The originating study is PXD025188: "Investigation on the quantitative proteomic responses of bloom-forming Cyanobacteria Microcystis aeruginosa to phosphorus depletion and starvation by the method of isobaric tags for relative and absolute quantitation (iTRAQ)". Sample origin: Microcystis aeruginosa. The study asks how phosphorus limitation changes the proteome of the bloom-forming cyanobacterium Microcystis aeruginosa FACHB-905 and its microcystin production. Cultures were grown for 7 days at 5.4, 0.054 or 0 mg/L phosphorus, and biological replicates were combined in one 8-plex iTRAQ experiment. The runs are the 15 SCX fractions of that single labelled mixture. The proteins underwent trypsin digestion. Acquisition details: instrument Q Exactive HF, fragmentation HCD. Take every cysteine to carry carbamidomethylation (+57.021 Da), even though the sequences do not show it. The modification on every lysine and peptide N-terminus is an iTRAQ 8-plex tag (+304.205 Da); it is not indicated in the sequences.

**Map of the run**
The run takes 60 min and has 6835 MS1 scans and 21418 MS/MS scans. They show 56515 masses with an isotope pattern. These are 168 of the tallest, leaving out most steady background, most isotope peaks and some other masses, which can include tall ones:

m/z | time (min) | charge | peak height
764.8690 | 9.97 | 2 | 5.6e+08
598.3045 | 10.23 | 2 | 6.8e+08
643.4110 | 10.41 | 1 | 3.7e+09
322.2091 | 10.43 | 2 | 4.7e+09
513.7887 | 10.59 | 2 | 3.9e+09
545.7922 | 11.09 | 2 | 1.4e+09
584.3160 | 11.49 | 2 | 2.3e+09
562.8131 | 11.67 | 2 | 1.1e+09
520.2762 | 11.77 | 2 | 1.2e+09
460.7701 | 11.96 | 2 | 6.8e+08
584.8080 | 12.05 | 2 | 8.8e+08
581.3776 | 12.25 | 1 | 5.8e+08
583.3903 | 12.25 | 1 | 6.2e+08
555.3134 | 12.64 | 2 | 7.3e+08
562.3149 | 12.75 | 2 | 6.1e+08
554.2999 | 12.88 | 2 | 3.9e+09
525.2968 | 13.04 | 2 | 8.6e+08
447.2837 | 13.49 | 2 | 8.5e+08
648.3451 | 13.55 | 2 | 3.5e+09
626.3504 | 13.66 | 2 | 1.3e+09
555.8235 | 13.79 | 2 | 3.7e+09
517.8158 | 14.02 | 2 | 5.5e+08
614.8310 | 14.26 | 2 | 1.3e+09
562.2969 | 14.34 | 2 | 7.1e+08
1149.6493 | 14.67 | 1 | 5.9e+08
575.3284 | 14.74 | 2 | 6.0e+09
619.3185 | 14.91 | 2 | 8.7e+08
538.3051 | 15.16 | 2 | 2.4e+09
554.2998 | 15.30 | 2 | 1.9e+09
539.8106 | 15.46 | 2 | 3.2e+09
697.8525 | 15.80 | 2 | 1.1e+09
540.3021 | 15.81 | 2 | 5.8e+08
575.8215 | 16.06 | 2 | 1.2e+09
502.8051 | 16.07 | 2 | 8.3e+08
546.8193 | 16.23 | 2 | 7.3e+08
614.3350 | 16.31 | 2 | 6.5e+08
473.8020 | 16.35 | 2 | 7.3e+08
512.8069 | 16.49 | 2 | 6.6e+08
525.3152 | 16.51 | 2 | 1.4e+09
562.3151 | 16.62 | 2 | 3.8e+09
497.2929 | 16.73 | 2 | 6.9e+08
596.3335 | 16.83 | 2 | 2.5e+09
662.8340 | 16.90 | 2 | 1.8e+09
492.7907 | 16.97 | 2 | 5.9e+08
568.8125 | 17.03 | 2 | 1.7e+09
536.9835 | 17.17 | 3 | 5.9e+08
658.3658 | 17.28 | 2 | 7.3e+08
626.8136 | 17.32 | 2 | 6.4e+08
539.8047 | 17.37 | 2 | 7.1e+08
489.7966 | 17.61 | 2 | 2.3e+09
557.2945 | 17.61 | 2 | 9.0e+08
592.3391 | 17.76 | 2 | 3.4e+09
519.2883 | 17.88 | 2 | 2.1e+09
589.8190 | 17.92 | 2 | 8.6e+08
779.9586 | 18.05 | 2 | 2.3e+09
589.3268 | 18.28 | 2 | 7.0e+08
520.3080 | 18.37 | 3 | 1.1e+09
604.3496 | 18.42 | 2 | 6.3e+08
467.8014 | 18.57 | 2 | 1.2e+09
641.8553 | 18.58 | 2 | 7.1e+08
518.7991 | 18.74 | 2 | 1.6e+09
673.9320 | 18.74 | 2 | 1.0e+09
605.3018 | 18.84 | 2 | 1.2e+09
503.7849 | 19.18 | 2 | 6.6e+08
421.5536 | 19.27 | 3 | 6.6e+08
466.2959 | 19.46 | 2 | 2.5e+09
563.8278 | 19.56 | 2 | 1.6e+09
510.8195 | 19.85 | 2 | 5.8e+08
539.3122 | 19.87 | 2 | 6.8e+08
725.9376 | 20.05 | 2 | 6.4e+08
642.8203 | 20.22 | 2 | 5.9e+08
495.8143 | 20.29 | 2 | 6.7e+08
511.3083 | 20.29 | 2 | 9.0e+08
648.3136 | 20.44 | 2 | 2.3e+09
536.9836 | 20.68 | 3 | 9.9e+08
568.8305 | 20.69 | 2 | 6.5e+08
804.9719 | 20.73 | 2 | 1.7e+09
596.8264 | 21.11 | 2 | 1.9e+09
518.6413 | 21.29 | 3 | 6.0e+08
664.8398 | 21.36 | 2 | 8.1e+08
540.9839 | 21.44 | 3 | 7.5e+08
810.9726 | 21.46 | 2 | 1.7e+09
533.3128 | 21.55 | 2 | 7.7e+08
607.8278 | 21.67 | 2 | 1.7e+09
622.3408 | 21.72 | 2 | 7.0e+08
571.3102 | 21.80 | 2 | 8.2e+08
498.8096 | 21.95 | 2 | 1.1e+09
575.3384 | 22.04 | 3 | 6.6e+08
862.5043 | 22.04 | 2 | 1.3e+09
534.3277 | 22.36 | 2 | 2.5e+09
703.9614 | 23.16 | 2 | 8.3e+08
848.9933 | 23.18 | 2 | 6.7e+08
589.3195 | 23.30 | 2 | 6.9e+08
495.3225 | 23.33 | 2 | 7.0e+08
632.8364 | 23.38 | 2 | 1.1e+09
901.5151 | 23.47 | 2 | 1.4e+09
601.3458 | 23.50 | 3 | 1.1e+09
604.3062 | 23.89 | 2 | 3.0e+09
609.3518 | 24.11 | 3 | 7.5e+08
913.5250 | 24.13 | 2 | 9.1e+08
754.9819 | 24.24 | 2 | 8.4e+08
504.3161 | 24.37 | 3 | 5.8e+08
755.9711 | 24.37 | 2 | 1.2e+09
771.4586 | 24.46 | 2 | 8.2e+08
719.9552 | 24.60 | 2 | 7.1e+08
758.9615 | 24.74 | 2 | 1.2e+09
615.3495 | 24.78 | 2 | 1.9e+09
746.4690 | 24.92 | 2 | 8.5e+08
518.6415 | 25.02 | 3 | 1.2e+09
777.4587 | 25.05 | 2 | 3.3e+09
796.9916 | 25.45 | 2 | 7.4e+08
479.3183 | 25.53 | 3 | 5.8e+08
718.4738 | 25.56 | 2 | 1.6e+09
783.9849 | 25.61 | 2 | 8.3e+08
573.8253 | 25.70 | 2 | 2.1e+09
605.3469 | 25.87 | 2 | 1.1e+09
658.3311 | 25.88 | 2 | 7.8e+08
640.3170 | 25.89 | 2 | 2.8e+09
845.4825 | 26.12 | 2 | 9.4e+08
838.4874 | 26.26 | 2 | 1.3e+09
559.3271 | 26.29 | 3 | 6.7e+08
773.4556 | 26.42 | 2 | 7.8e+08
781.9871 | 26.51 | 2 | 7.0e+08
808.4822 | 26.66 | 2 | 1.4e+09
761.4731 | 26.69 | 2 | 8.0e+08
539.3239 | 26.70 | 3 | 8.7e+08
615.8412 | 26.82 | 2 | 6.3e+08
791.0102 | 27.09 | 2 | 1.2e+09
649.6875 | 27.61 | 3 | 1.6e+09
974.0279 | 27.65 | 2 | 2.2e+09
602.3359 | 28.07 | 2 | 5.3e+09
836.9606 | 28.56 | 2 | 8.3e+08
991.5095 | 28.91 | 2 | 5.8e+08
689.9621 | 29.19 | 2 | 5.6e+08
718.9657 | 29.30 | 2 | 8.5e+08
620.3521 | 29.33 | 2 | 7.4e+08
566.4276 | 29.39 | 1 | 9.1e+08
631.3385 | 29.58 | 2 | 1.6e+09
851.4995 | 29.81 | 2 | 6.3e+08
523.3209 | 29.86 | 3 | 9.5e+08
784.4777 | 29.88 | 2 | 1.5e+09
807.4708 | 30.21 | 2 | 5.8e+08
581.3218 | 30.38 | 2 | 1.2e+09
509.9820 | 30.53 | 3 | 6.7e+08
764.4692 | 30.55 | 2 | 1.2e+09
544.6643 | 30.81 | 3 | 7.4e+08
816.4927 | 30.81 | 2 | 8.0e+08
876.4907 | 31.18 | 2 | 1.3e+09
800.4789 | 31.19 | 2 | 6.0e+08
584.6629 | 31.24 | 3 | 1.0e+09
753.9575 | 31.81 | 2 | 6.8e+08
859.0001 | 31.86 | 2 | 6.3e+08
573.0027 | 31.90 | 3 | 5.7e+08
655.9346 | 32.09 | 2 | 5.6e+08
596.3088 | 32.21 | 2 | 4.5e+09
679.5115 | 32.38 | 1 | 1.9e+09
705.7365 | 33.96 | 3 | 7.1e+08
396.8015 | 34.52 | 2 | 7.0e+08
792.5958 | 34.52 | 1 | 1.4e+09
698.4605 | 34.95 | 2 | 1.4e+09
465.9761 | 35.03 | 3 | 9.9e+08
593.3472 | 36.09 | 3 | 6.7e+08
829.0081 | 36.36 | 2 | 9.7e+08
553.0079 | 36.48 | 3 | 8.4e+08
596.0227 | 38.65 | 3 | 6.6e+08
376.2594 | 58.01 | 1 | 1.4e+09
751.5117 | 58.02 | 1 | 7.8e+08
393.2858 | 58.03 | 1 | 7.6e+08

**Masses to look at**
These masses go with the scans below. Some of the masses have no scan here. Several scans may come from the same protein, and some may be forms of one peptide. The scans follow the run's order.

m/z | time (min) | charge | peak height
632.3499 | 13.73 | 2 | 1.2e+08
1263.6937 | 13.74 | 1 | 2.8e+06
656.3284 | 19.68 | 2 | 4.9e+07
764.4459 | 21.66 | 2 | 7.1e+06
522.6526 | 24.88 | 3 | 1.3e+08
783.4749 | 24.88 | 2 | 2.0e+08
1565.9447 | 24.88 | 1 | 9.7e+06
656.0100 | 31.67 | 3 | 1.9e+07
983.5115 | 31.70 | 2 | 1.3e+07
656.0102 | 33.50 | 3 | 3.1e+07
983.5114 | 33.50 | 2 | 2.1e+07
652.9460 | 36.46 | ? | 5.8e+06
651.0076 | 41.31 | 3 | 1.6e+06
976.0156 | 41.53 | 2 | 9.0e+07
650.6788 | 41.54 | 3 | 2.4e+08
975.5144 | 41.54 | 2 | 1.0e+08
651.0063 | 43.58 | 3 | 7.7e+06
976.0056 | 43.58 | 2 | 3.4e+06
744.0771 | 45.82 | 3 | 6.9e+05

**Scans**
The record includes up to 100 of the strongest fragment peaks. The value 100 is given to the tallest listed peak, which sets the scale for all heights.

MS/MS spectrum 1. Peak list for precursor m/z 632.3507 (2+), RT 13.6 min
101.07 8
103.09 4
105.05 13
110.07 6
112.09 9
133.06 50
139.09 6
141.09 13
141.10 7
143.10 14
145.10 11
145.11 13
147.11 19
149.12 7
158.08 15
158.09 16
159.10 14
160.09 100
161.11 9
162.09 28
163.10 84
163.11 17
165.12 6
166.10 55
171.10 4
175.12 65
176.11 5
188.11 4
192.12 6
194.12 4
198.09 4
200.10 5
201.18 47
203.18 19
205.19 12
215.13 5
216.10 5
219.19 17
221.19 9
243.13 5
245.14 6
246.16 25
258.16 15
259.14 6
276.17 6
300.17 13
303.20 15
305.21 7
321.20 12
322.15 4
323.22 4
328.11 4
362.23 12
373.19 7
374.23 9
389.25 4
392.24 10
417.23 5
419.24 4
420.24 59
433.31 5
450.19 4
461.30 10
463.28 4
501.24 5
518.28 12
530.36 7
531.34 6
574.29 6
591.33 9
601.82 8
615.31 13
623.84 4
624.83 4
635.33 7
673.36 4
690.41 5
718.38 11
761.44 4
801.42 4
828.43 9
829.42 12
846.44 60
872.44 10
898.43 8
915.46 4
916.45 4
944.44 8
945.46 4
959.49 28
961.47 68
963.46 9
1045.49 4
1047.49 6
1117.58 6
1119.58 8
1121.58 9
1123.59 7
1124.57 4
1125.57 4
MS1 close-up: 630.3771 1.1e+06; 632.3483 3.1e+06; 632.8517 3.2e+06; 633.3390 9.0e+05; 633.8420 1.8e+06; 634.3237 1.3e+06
Ranking:
1) SAQVAQEAR | probable, 90%
Assignments:
175.12 y1
246.16 y2
574.29 y5
673.36 y6
801.42 y7
872.44 y8
392.24 b1
463.28 b2
591.33 b3
690.41 b4
761.44 b5
158.09 y1-NH3
243.13 y4-H2O++
623.84 precursor-NH3++
101.07 imm Q
112.09 imm R-NH3
305.21 whole tag

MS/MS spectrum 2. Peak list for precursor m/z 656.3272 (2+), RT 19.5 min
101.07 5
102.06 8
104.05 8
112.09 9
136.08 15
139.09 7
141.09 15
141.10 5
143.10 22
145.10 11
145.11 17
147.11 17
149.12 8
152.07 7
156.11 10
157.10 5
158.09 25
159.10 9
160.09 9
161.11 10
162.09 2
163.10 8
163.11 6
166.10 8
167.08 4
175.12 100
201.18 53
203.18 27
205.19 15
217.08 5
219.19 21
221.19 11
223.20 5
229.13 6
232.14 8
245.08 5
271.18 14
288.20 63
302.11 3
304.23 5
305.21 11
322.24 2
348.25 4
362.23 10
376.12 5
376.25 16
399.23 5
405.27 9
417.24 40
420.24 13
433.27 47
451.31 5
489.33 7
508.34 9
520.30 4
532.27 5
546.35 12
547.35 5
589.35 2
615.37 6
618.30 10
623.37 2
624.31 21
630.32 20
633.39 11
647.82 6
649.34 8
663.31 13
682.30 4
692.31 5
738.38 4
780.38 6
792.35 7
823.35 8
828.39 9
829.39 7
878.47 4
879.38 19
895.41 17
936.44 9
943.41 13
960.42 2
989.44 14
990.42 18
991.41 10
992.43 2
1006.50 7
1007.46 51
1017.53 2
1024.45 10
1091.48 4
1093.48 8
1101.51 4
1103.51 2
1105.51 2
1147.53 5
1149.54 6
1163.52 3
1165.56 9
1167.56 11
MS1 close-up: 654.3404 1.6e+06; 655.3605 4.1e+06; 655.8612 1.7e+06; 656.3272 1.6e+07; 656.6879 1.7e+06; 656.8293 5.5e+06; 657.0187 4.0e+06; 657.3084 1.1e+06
Ranking:
1) QSEMDELR | secure, 99%
Assignments:
175.12 y1
288.20 y2
417.24 y3
532.27 y4
663.31 y5
792.35 y6
879.38 y7
433.27 b1
520.30 b2
649.34 b3
780.38 b4
895.41 b5
1024.45 b6
158.09 y1-NH3
271.18 y2-NH3
399.23 y3-H2O
405.27 a1
647.82 precursor-NH3++
376.12 int. EMD
101.07 imm Q
102.06 imm E
104.05 imm M
112.09 imm R-NH3

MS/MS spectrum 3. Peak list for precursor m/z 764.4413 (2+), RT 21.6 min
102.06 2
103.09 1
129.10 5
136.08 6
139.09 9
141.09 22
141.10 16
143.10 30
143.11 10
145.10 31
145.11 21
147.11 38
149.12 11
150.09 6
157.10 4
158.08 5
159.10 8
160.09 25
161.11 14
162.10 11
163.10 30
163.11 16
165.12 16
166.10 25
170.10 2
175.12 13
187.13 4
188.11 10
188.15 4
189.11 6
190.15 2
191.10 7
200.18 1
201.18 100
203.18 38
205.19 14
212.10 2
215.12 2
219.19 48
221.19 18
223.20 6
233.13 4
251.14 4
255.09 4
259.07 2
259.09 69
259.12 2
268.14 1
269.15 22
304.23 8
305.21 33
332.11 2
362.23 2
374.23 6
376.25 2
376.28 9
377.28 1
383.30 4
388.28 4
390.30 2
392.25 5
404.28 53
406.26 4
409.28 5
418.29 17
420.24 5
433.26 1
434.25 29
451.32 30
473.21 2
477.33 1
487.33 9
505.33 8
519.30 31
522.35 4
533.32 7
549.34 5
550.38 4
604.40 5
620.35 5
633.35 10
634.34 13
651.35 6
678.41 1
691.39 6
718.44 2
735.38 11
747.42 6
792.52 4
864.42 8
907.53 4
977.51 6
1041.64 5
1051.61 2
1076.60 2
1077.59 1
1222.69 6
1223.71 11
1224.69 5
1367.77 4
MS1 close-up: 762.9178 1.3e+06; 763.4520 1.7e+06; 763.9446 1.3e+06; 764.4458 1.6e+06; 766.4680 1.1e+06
Ranking:
1) EVSDELVK isolated at M+1 | favoured, 80%
Assignments:
451.32 y1
550.38 y2
792.52 y4
907.53 y5
434.25 b1
533.32 b2
620.35 b3
735.38 b4
864.42 b5
977.51 b6
1076.60 y7-NH3
406.26 a1
505.33 a2
102.06 imm E
305.21 whole tag

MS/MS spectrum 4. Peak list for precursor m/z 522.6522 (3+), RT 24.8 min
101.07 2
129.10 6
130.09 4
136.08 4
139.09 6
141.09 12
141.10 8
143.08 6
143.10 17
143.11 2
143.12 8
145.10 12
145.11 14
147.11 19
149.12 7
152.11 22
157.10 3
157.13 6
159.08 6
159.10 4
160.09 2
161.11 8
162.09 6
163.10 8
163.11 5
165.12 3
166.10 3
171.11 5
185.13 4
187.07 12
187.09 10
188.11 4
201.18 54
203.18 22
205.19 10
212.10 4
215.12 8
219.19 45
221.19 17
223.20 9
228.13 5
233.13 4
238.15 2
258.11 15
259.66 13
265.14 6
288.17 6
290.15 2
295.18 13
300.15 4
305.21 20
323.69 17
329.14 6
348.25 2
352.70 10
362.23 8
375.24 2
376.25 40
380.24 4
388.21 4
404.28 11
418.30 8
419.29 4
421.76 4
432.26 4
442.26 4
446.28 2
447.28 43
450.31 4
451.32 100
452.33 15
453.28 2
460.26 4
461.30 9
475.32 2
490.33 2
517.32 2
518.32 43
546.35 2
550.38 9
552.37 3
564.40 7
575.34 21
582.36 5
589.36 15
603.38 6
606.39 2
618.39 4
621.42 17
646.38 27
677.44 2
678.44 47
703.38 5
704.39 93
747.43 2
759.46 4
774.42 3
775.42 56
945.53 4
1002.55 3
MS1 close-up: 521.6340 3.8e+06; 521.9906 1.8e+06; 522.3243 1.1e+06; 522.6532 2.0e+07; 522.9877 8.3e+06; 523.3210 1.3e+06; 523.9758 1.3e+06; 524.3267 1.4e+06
Ranking:
1) AAAADAIGGLK | secure, 99%
Assignments:
451.32 y1
564.40 y2
621.42 y3
678.44 y4
376.25 b1
447.28 b2
518.32 b3
589.36 b4
704.39 b5
775.42 b6
945.53 b8
1002.55 b9
348.25 a1
419.29 a2
490.33 a3
747.43 a6
143.08 int. AA
143.12 int. IG-CO
157.13 int. AI-CO
159.08 int. AD-CO
171.11 int. IG
185.13 int. AI
187.07 int. AD
228.13 int. IGG
258.11 int. AAD
300.15 int. DAI
329.14 int. AAAD
305.21 whole tag

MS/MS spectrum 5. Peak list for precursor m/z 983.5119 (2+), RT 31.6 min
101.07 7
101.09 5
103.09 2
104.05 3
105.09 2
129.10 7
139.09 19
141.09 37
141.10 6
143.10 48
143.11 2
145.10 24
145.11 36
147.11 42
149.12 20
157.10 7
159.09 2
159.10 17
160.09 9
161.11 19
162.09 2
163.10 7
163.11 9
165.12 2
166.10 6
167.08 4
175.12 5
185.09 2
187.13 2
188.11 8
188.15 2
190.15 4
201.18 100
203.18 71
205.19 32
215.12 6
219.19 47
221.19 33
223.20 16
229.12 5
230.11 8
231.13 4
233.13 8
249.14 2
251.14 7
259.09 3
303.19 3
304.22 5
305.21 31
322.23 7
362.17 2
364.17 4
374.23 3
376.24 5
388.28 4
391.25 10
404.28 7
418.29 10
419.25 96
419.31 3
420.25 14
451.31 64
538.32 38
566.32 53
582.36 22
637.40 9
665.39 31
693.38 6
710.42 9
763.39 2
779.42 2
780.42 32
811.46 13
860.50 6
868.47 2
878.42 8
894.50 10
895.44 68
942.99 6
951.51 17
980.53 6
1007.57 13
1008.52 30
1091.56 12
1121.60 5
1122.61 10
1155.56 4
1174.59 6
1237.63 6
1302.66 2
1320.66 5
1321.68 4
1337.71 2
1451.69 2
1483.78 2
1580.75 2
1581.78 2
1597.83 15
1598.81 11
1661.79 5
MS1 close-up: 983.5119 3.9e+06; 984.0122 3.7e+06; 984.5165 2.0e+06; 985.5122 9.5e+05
Ranking:
1) NFVDDLM[Oxidation]TQMK | secure, 99%
Assignments:
451.31 y1
582.36 y2
710.42 y3
811.46 y4
419.25 b1
566.32 b2
665.39 b3
780.42 b4
895.44 b5
1008.52 b6
1155.56 b7
693.38 y3-NH3
894.50 y5-CH4SO
1122.61 y7-CH4SO
1237.63 y8-CH4SO
763.39 b4-NH3
878.42 b5-NH3
1091.56 b7-CH4SO
1320.66 b9-CH4SO
391.25 a1
538.32 a2
637.40 a3
980.53 a6
951.51 precursor-CH4SO++
101.07 imm Q
104.05 imm M
305.21 whole tag

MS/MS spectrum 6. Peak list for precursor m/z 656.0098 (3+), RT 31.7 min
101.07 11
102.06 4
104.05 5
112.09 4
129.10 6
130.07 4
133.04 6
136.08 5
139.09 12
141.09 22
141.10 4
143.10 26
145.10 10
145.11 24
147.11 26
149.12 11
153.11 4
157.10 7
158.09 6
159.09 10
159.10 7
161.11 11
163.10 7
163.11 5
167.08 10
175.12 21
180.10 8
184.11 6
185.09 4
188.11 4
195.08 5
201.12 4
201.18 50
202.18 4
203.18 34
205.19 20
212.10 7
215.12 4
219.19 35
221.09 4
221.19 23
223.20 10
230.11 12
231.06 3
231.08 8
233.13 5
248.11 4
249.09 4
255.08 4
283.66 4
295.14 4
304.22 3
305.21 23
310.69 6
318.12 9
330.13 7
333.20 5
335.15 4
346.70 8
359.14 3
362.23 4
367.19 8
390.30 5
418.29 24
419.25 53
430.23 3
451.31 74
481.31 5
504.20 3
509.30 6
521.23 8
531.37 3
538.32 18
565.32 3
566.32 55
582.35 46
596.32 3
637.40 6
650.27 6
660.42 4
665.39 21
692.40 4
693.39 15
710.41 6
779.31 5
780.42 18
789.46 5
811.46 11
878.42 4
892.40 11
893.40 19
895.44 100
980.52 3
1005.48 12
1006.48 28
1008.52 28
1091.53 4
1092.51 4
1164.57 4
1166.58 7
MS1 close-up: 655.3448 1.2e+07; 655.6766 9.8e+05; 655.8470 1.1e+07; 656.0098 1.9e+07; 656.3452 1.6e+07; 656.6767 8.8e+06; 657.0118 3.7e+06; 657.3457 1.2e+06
The same neutral mass as scan 5, at another charge and at about the same time. Shared peaks include scan 5's b2, b3, b5, b6, y1, y2, y3 and y4.
Ranking:
1) NFVDDLM[Oxidation]TQMK | secure, 99%
Assignments:
451.31 y1
582.35 y2
710.41 y3
811.46 y4
419.25 b1
566.32 b2
665.39 b3
895.44 b5
1008.52 b6
565.32 y2-NH3
693.39 y3-NH3
878.42 b5-NH3
538.32 a2
637.40 a3
980.52 a6
330.13 int. VDD
101.07 imm Q
104.05 imm M
305.21 whole tag

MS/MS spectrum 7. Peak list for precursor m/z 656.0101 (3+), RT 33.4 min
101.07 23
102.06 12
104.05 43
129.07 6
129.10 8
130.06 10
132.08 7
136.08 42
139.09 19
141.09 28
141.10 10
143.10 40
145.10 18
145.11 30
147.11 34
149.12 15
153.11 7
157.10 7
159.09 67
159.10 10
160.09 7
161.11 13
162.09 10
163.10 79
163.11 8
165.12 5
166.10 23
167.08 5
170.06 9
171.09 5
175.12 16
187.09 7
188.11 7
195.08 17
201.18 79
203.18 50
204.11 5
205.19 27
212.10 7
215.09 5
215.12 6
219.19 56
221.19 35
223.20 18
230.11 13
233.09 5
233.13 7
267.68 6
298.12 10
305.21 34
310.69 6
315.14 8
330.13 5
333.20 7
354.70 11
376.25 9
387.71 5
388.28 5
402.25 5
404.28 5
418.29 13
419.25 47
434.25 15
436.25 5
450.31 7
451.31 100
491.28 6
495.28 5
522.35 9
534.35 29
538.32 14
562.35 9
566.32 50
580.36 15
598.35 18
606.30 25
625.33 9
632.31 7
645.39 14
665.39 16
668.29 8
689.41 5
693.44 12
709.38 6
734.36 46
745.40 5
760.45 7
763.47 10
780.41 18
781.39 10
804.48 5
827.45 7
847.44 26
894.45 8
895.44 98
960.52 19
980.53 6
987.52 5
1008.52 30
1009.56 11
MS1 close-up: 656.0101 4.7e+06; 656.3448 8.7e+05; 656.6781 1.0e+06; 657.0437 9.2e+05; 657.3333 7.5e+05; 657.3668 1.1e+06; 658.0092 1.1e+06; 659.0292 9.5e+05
The same neutral mass as scan 5, in a different charge state, but 2 min later. A modification may sit on another residue here, which would move the fragments between the two sites. Recurring here: scan 5's b1, b2, b3, b4, b5, b6 and y1.
Ranking:
1) NFVDDLMTQM[Oxidation]K | secure, 99%
Assignments:
451.31 y1
598.35 y2
827.45 y4
419.25 b1
566.32 b2
665.39 b3
780.41 b4
895.44 b5
1008.52 b6
534.35 y2-CH4SO
709.38 y3-NH3
538.32 a2
980.53 a6
330.13 int. VDD
101.07 imm Q
104.05 imm M
305.21 whole tag

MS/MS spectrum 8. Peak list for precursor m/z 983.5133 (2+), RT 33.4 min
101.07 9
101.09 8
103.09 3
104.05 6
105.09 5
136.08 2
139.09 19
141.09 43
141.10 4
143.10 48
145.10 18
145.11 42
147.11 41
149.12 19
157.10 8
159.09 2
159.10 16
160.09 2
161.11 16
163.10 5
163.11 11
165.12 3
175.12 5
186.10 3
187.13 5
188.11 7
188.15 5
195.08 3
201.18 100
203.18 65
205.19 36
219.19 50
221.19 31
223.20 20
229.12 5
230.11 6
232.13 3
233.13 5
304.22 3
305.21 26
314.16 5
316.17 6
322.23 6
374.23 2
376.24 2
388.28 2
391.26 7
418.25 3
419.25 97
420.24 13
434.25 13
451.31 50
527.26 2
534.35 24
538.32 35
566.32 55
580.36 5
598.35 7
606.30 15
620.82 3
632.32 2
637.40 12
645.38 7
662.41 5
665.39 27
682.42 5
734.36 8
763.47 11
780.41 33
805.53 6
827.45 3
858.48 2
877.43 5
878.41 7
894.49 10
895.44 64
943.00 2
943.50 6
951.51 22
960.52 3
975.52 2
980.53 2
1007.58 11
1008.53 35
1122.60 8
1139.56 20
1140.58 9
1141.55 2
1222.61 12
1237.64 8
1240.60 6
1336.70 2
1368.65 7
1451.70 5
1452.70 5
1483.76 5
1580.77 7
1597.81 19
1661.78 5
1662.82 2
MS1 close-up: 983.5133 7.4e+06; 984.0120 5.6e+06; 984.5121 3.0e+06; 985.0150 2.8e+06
Same precursor as scan 5, but 2 min later. A modification may sit on another residue here, which would move the fragments between the two sites. Recurring here: scan 5's b1, b2, b3, b4, b5, b6 and y1.
Ranking:
1) NFVDDLMTQM[Oxidation]K | secure, 99%
Assignments:
451.31 y1
598.35 y2
827.45 y4
419.25 b1
566.32 b2
665.39 b3
780.41 b4
895.44 b5
1008.53 b6
1139.56 b7
1240.60 b8
1368.65 b9
534.35 y2-CH4SO
662.41 y3-CH4SO
894.49 y5-CH4SO
1007.58 y6-CH4SO
1237.64 y8-CH4SO
1336.70 y9-CH4SO
1483.76 y10-CH4SO
877.43 b5-H2O
878.41 b5-NH3
1222.61 b8-H2O
1451.70 b10-CH4SO
391.26 a1
538.32 a2
637.40 a3
980.53 a6
951.51 precursor-CH4SO++
101.07 imm Q
104.05 imm M
305.21 whole tag
1452.70 b10-CH4SO iso1

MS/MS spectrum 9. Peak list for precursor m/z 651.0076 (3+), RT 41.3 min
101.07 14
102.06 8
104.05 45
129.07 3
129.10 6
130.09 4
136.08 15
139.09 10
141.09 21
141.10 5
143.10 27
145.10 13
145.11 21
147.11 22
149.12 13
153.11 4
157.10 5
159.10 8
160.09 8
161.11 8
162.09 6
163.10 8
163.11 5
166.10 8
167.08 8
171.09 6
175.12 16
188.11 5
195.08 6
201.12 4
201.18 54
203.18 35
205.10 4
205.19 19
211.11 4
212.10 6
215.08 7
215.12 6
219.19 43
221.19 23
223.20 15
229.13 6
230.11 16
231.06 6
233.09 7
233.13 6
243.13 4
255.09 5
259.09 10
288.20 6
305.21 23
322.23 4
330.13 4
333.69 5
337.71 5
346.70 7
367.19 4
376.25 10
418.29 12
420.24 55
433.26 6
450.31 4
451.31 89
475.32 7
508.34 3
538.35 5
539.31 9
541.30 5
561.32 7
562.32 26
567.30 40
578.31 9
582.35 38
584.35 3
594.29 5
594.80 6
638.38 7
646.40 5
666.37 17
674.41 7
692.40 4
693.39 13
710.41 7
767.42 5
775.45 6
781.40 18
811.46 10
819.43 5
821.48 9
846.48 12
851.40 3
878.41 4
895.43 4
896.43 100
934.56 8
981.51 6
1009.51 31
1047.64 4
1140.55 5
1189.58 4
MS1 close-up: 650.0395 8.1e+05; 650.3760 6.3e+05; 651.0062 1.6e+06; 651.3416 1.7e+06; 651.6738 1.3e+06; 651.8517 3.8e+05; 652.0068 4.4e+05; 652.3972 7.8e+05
Relative to scan 6, this peptide measures about 15.01 Da lighter. Shared peaks include scan 6's y1, y2, y3 and y4.
Ranking:
1) N[Deamidated]FVDDLMTQMK | secure, 99%
Assignments:
451.31 y1
582.35 y2
710.41 y3
811.46 y4
420.24 b1
567.30 b2
666.37 b3
781.40 b4
896.43 b5
1009.51 b6
1140.55 b7
692.40 y3-H2O
693.39 y3-NH3
878.41 b5-H2O
539.31 a2
638.38 a3
981.51 a6
330.13 int. VDD
101.07 imm Q
104.05 imm M
305.21 whole tag

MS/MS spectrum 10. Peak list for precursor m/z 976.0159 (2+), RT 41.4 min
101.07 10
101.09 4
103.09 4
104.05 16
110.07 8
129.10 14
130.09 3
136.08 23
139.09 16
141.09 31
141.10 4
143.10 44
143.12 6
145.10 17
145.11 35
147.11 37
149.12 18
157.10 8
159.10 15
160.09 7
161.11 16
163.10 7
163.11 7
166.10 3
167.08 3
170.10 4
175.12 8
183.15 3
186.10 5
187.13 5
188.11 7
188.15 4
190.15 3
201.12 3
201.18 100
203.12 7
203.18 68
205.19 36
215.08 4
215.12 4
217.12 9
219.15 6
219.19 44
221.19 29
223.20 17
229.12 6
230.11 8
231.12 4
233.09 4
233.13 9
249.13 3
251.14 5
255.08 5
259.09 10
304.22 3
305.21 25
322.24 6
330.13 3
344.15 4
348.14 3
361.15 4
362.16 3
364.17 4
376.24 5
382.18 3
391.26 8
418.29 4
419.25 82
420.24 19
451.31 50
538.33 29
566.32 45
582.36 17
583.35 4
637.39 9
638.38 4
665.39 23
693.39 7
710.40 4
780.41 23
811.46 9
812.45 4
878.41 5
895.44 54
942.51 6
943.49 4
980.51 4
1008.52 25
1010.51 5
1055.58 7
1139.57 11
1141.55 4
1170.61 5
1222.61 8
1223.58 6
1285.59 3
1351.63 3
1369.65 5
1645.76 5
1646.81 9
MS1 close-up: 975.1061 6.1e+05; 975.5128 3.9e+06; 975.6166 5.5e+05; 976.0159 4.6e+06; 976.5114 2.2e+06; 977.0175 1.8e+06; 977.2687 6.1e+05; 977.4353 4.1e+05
Ranking:
1) NFVDDLMTQMK isolated at M+1 | secure, 99%
Assignments:
451.31 y1
582.36 y2
811.46 y4
942.51 y5
1055.58 y6
1170.61 y7
419.25 b1
566.32 b2
665.39 b3
780.41 b4
895.44 b5
1008.52 b6
1139.57 b7
693.39 y3-NH3
878.41 b5-NH3
1222.61 b8-H2O
1223.58 b8-NH3
1351.63 b9-NH3
391.26 a1
538.33 a2
637.39 a3
330.13 int. VDD
361.15 int. MTQ
101.07 imm Q
104.05 imm M
305.21 whole tag

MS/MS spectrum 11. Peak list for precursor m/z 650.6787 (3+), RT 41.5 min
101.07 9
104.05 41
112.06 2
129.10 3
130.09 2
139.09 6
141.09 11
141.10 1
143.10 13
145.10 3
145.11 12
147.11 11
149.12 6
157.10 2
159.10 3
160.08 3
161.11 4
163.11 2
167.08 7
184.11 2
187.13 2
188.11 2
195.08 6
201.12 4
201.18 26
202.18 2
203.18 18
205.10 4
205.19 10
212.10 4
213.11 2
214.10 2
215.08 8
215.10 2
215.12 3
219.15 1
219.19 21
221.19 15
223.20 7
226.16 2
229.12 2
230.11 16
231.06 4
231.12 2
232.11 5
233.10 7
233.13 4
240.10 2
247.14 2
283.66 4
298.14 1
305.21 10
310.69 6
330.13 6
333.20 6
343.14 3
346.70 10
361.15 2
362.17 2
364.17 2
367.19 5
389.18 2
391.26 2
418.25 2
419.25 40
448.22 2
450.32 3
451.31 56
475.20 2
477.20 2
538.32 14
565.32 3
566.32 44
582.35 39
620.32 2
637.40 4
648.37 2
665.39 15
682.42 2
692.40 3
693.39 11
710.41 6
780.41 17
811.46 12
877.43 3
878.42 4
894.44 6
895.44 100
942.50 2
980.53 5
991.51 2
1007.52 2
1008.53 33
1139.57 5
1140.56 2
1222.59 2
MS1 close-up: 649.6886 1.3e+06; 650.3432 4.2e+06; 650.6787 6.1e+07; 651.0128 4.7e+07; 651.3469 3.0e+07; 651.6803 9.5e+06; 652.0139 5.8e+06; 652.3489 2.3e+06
Compared with scan 9, this peptide measures about 0.99 Da lighter. Shared peaks include that scan's y1, y2, y3 and y4. Shifted by that mass: that scan's b1 to 419.25, b2 to 566.32, b3 to 665.39, b4 to 780.41, b5 to 895.44.
Ranking:
1) NFVDDLMTQMK | secure, 99%
Assignments:
451.31 y1
226.16 y1++
582.35 y2
710.41 y3
811.46 y4
942.50 y5
419.25 b1
566.32 b2
665.39 b3
780.41 b4
895.44 b5
1008.53 b6
1139.57 b7
565.32 y2-NH3
692.40 y3-H2O
693.39 y3-NH3
877.43 b5-H2O
878.42 b5-NH3
1222.59 b8-H2O
391.26 a1
538.32 a2
637.40 a3
980.53 a6
201.12 int. DL-CO
205.10 int. MT-CO
212.10 int. TQ-H2O
215.08 int. MT-H2O
215.10 int. VD
229.12 int. DL
230.11 int. TQ
231.06 int. DD
233.10 int. MT
247.14 int. FV
330.13 int. VDD
343.14 int. MTQ-H2O
361.15 int. MTQ
362.17 int. FVD
101.07 imm Q
104.05 imm M
305.21 whole tag

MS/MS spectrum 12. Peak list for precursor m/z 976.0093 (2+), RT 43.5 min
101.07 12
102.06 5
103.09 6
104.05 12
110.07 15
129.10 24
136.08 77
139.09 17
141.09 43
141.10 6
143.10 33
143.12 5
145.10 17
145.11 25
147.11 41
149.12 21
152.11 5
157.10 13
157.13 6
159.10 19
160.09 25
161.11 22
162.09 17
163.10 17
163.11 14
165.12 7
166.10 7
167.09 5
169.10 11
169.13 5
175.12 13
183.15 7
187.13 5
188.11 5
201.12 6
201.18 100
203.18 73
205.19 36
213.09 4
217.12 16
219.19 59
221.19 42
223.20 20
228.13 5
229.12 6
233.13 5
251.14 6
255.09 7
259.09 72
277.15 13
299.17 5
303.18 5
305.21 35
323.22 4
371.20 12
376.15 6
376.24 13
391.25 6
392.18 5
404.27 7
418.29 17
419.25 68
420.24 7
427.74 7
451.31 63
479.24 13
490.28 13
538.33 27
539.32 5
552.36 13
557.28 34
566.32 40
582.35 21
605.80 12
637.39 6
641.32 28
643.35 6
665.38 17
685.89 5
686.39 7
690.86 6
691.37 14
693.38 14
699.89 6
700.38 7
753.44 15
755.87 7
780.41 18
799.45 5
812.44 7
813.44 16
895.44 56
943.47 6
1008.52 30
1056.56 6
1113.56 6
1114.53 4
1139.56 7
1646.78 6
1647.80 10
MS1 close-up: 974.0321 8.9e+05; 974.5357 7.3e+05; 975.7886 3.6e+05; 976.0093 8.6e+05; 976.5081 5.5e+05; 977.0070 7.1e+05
Relative to scan 11, the neutral mass is about 0.99 Da heavier. Recurring here: scan 11's b2, b3, b4, b5, b6, b7, y1 and y2. Shifted by that mass: that scan's y4 to 812.44, y5 to 943.47.
Ranking:
1) NFVDDLMTQ[Deamidated]MK | probable, 95%
Assignments:
451.31 y1
582.35 y2
812.44 y4
943.47 y5
1056.56 y6
419.25 b1
566.32 b2
665.38 b3
780.41 b4
895.44 b5
1008.52 b6
1139.56 b7
391.25 a1
538.33 a2
637.39 a3
104.05 imm M
305.21 whole tag

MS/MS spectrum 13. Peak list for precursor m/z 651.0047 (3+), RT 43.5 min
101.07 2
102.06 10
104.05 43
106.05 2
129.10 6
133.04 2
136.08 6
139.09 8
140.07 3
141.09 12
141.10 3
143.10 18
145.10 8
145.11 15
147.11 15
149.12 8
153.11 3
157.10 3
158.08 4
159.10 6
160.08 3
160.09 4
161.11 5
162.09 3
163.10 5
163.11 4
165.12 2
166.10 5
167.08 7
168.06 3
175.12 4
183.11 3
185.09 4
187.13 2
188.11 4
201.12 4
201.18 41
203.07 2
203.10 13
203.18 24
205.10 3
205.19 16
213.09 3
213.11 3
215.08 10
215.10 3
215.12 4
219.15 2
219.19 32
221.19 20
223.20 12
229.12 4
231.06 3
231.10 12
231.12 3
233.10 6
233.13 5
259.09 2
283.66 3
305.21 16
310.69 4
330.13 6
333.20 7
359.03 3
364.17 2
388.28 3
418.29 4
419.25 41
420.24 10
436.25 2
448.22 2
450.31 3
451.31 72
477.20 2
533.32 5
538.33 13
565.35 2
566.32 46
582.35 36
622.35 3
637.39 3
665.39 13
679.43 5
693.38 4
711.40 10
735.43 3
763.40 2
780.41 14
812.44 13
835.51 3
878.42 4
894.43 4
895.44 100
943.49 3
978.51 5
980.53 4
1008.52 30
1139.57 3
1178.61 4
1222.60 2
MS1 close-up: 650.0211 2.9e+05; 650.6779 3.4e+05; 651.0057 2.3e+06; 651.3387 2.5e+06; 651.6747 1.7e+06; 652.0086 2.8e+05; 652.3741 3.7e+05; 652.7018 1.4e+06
Same neutral mass as scan 12, at another charge and at about the same time. The peaks in common include scan 12's b4, b5, b6, b7, y1, y2, y4 and y5.
Ranking:
1) NFVDDLMTQ[Deamidated]MK | secure, 99%
Assignments:
451.31 y1
582.35 y2
711.40 y3
812.44 y4
943.49 y5
419.25 b1
566.32 b2
665.39 b3
780.41 b4
895.44 b5
1008.52 b6
1139.57 b7
878.42 b5-NH3
1222.60 b8-H2O
538.33 a2
637.39 a3
980.53 a6
201.12 int. DL-CO
203.07 int. DD-CO
203.10 int. TQ[Deamidated]-CO
205.10 int. MT-CO
213.09 int. TQ[Deamidated]-H2O
215.08 int. MT-H2O
215.10 int. VD
229.12 int. DL
231.06 int. DD
231.10 int. TQ[Deamidated]
233.10 int. MT
330.13 int. VDD
477.20 int. FVDD
104.05 imm M
305.21 whole tag

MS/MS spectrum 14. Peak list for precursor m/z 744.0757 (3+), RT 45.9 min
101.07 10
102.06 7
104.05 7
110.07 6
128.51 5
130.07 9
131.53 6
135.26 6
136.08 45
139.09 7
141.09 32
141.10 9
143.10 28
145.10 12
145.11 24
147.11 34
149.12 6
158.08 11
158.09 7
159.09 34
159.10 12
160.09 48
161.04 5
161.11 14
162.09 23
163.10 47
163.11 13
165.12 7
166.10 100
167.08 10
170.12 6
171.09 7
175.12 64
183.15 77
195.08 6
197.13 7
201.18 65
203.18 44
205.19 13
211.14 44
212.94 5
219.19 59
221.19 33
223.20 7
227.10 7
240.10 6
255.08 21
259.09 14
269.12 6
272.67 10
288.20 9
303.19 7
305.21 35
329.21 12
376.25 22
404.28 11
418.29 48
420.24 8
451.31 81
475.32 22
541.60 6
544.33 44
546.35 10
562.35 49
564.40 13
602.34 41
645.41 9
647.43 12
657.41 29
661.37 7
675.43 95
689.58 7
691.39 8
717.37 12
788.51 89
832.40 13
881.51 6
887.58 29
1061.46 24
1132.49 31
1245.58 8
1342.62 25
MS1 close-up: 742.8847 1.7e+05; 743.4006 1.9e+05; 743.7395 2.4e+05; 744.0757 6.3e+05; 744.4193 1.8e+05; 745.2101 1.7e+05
Ranking:
1) AVSLLVPLANDDDWQLR isolated at M+1 | secure, 99%
Assignments:
175.12 y1
288.20 y2
602.34 y4
717.37 y5
832.40 y6
1061.46 y8
1132.49 y9
1245.58 y10
1342.62 y11
376.25 b1
475.32 b2
562.35 b3
675.43 b4
788.51 b5
887.58 b6
158.09 y1-NH3
544.33 b3-H2O
657.41 b4-H2O
647.43 a4
101.07 imm Q
159.09 imm W

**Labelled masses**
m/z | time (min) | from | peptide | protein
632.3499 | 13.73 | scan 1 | SAQVAQEAR | nblB
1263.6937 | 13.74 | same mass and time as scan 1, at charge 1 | SAQVAQEAR | nblB
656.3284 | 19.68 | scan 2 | QSEMDELR | Phasin family protein (B0JGJ3)
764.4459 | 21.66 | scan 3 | EVSDELVK isolated at M+1 (uncertain) | Phasin family protein (B0JGJ3), if the peptide is right
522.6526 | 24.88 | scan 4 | AAAADAIGGLK | nblB
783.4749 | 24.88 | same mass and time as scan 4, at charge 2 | AAAADAIGGLK | nblB
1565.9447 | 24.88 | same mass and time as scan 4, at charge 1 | AAAADAIGGLK | nblB
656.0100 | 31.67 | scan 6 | NFVDDLM[Oxidation]TQMK | Phasin family protein (B0JGJ3)
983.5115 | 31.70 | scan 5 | NFVDDLM[Oxidation]TQMK | Phasin family protein (B0JGJ3)
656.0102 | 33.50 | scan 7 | NFVDDLMTQM[Oxidation]K | Phasin family protein (B0JGJ3)
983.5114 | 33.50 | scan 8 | NFVDDLMTQM[Oxidation]K | Phasin family protein (B0JGJ3)
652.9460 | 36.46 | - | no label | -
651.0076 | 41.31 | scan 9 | N[Deamidated]FVDDLMTQMK | Phasin family protein (B0JGJ3)
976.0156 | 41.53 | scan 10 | NFVDDLMTQMK isolated at M+1 | Phasin family protein (B0JGJ3)
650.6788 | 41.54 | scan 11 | NFVDDLMTQMK | Phasin family protein (B0JGJ3)
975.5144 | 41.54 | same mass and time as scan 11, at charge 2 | NFVDDLMTQMK | Phasin family protein (B0JGJ3)
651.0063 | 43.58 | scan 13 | NFVDDLMTQ[Deamidated]MK | Phasin family protein (B0JGJ3)
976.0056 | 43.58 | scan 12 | NFVDDLMTQ[Deamidated]MK | Phasin family protein (B0JGJ3)
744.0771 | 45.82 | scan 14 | AVSLLVPLANDDDWQLR isolated at M+1 | nblB

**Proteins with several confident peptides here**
- Scans 1, 4 and 14: 3 peptides of Phycocyanin alpha phycocyanobilin lyase related protein (nblB, B0JU62). These scans cover residues 87-97, 164-180 and 207-215 of its 221 residues.
- Scans 2, 5, 6, 7, 8, 9, 10, 11, 12 and 13: 2 peptides of Phasin family protein (MAE_54370, B0JGJ3). These scans cover residues 45-55 and 81-88 of its 107 residues. Scan 3 may belong here too.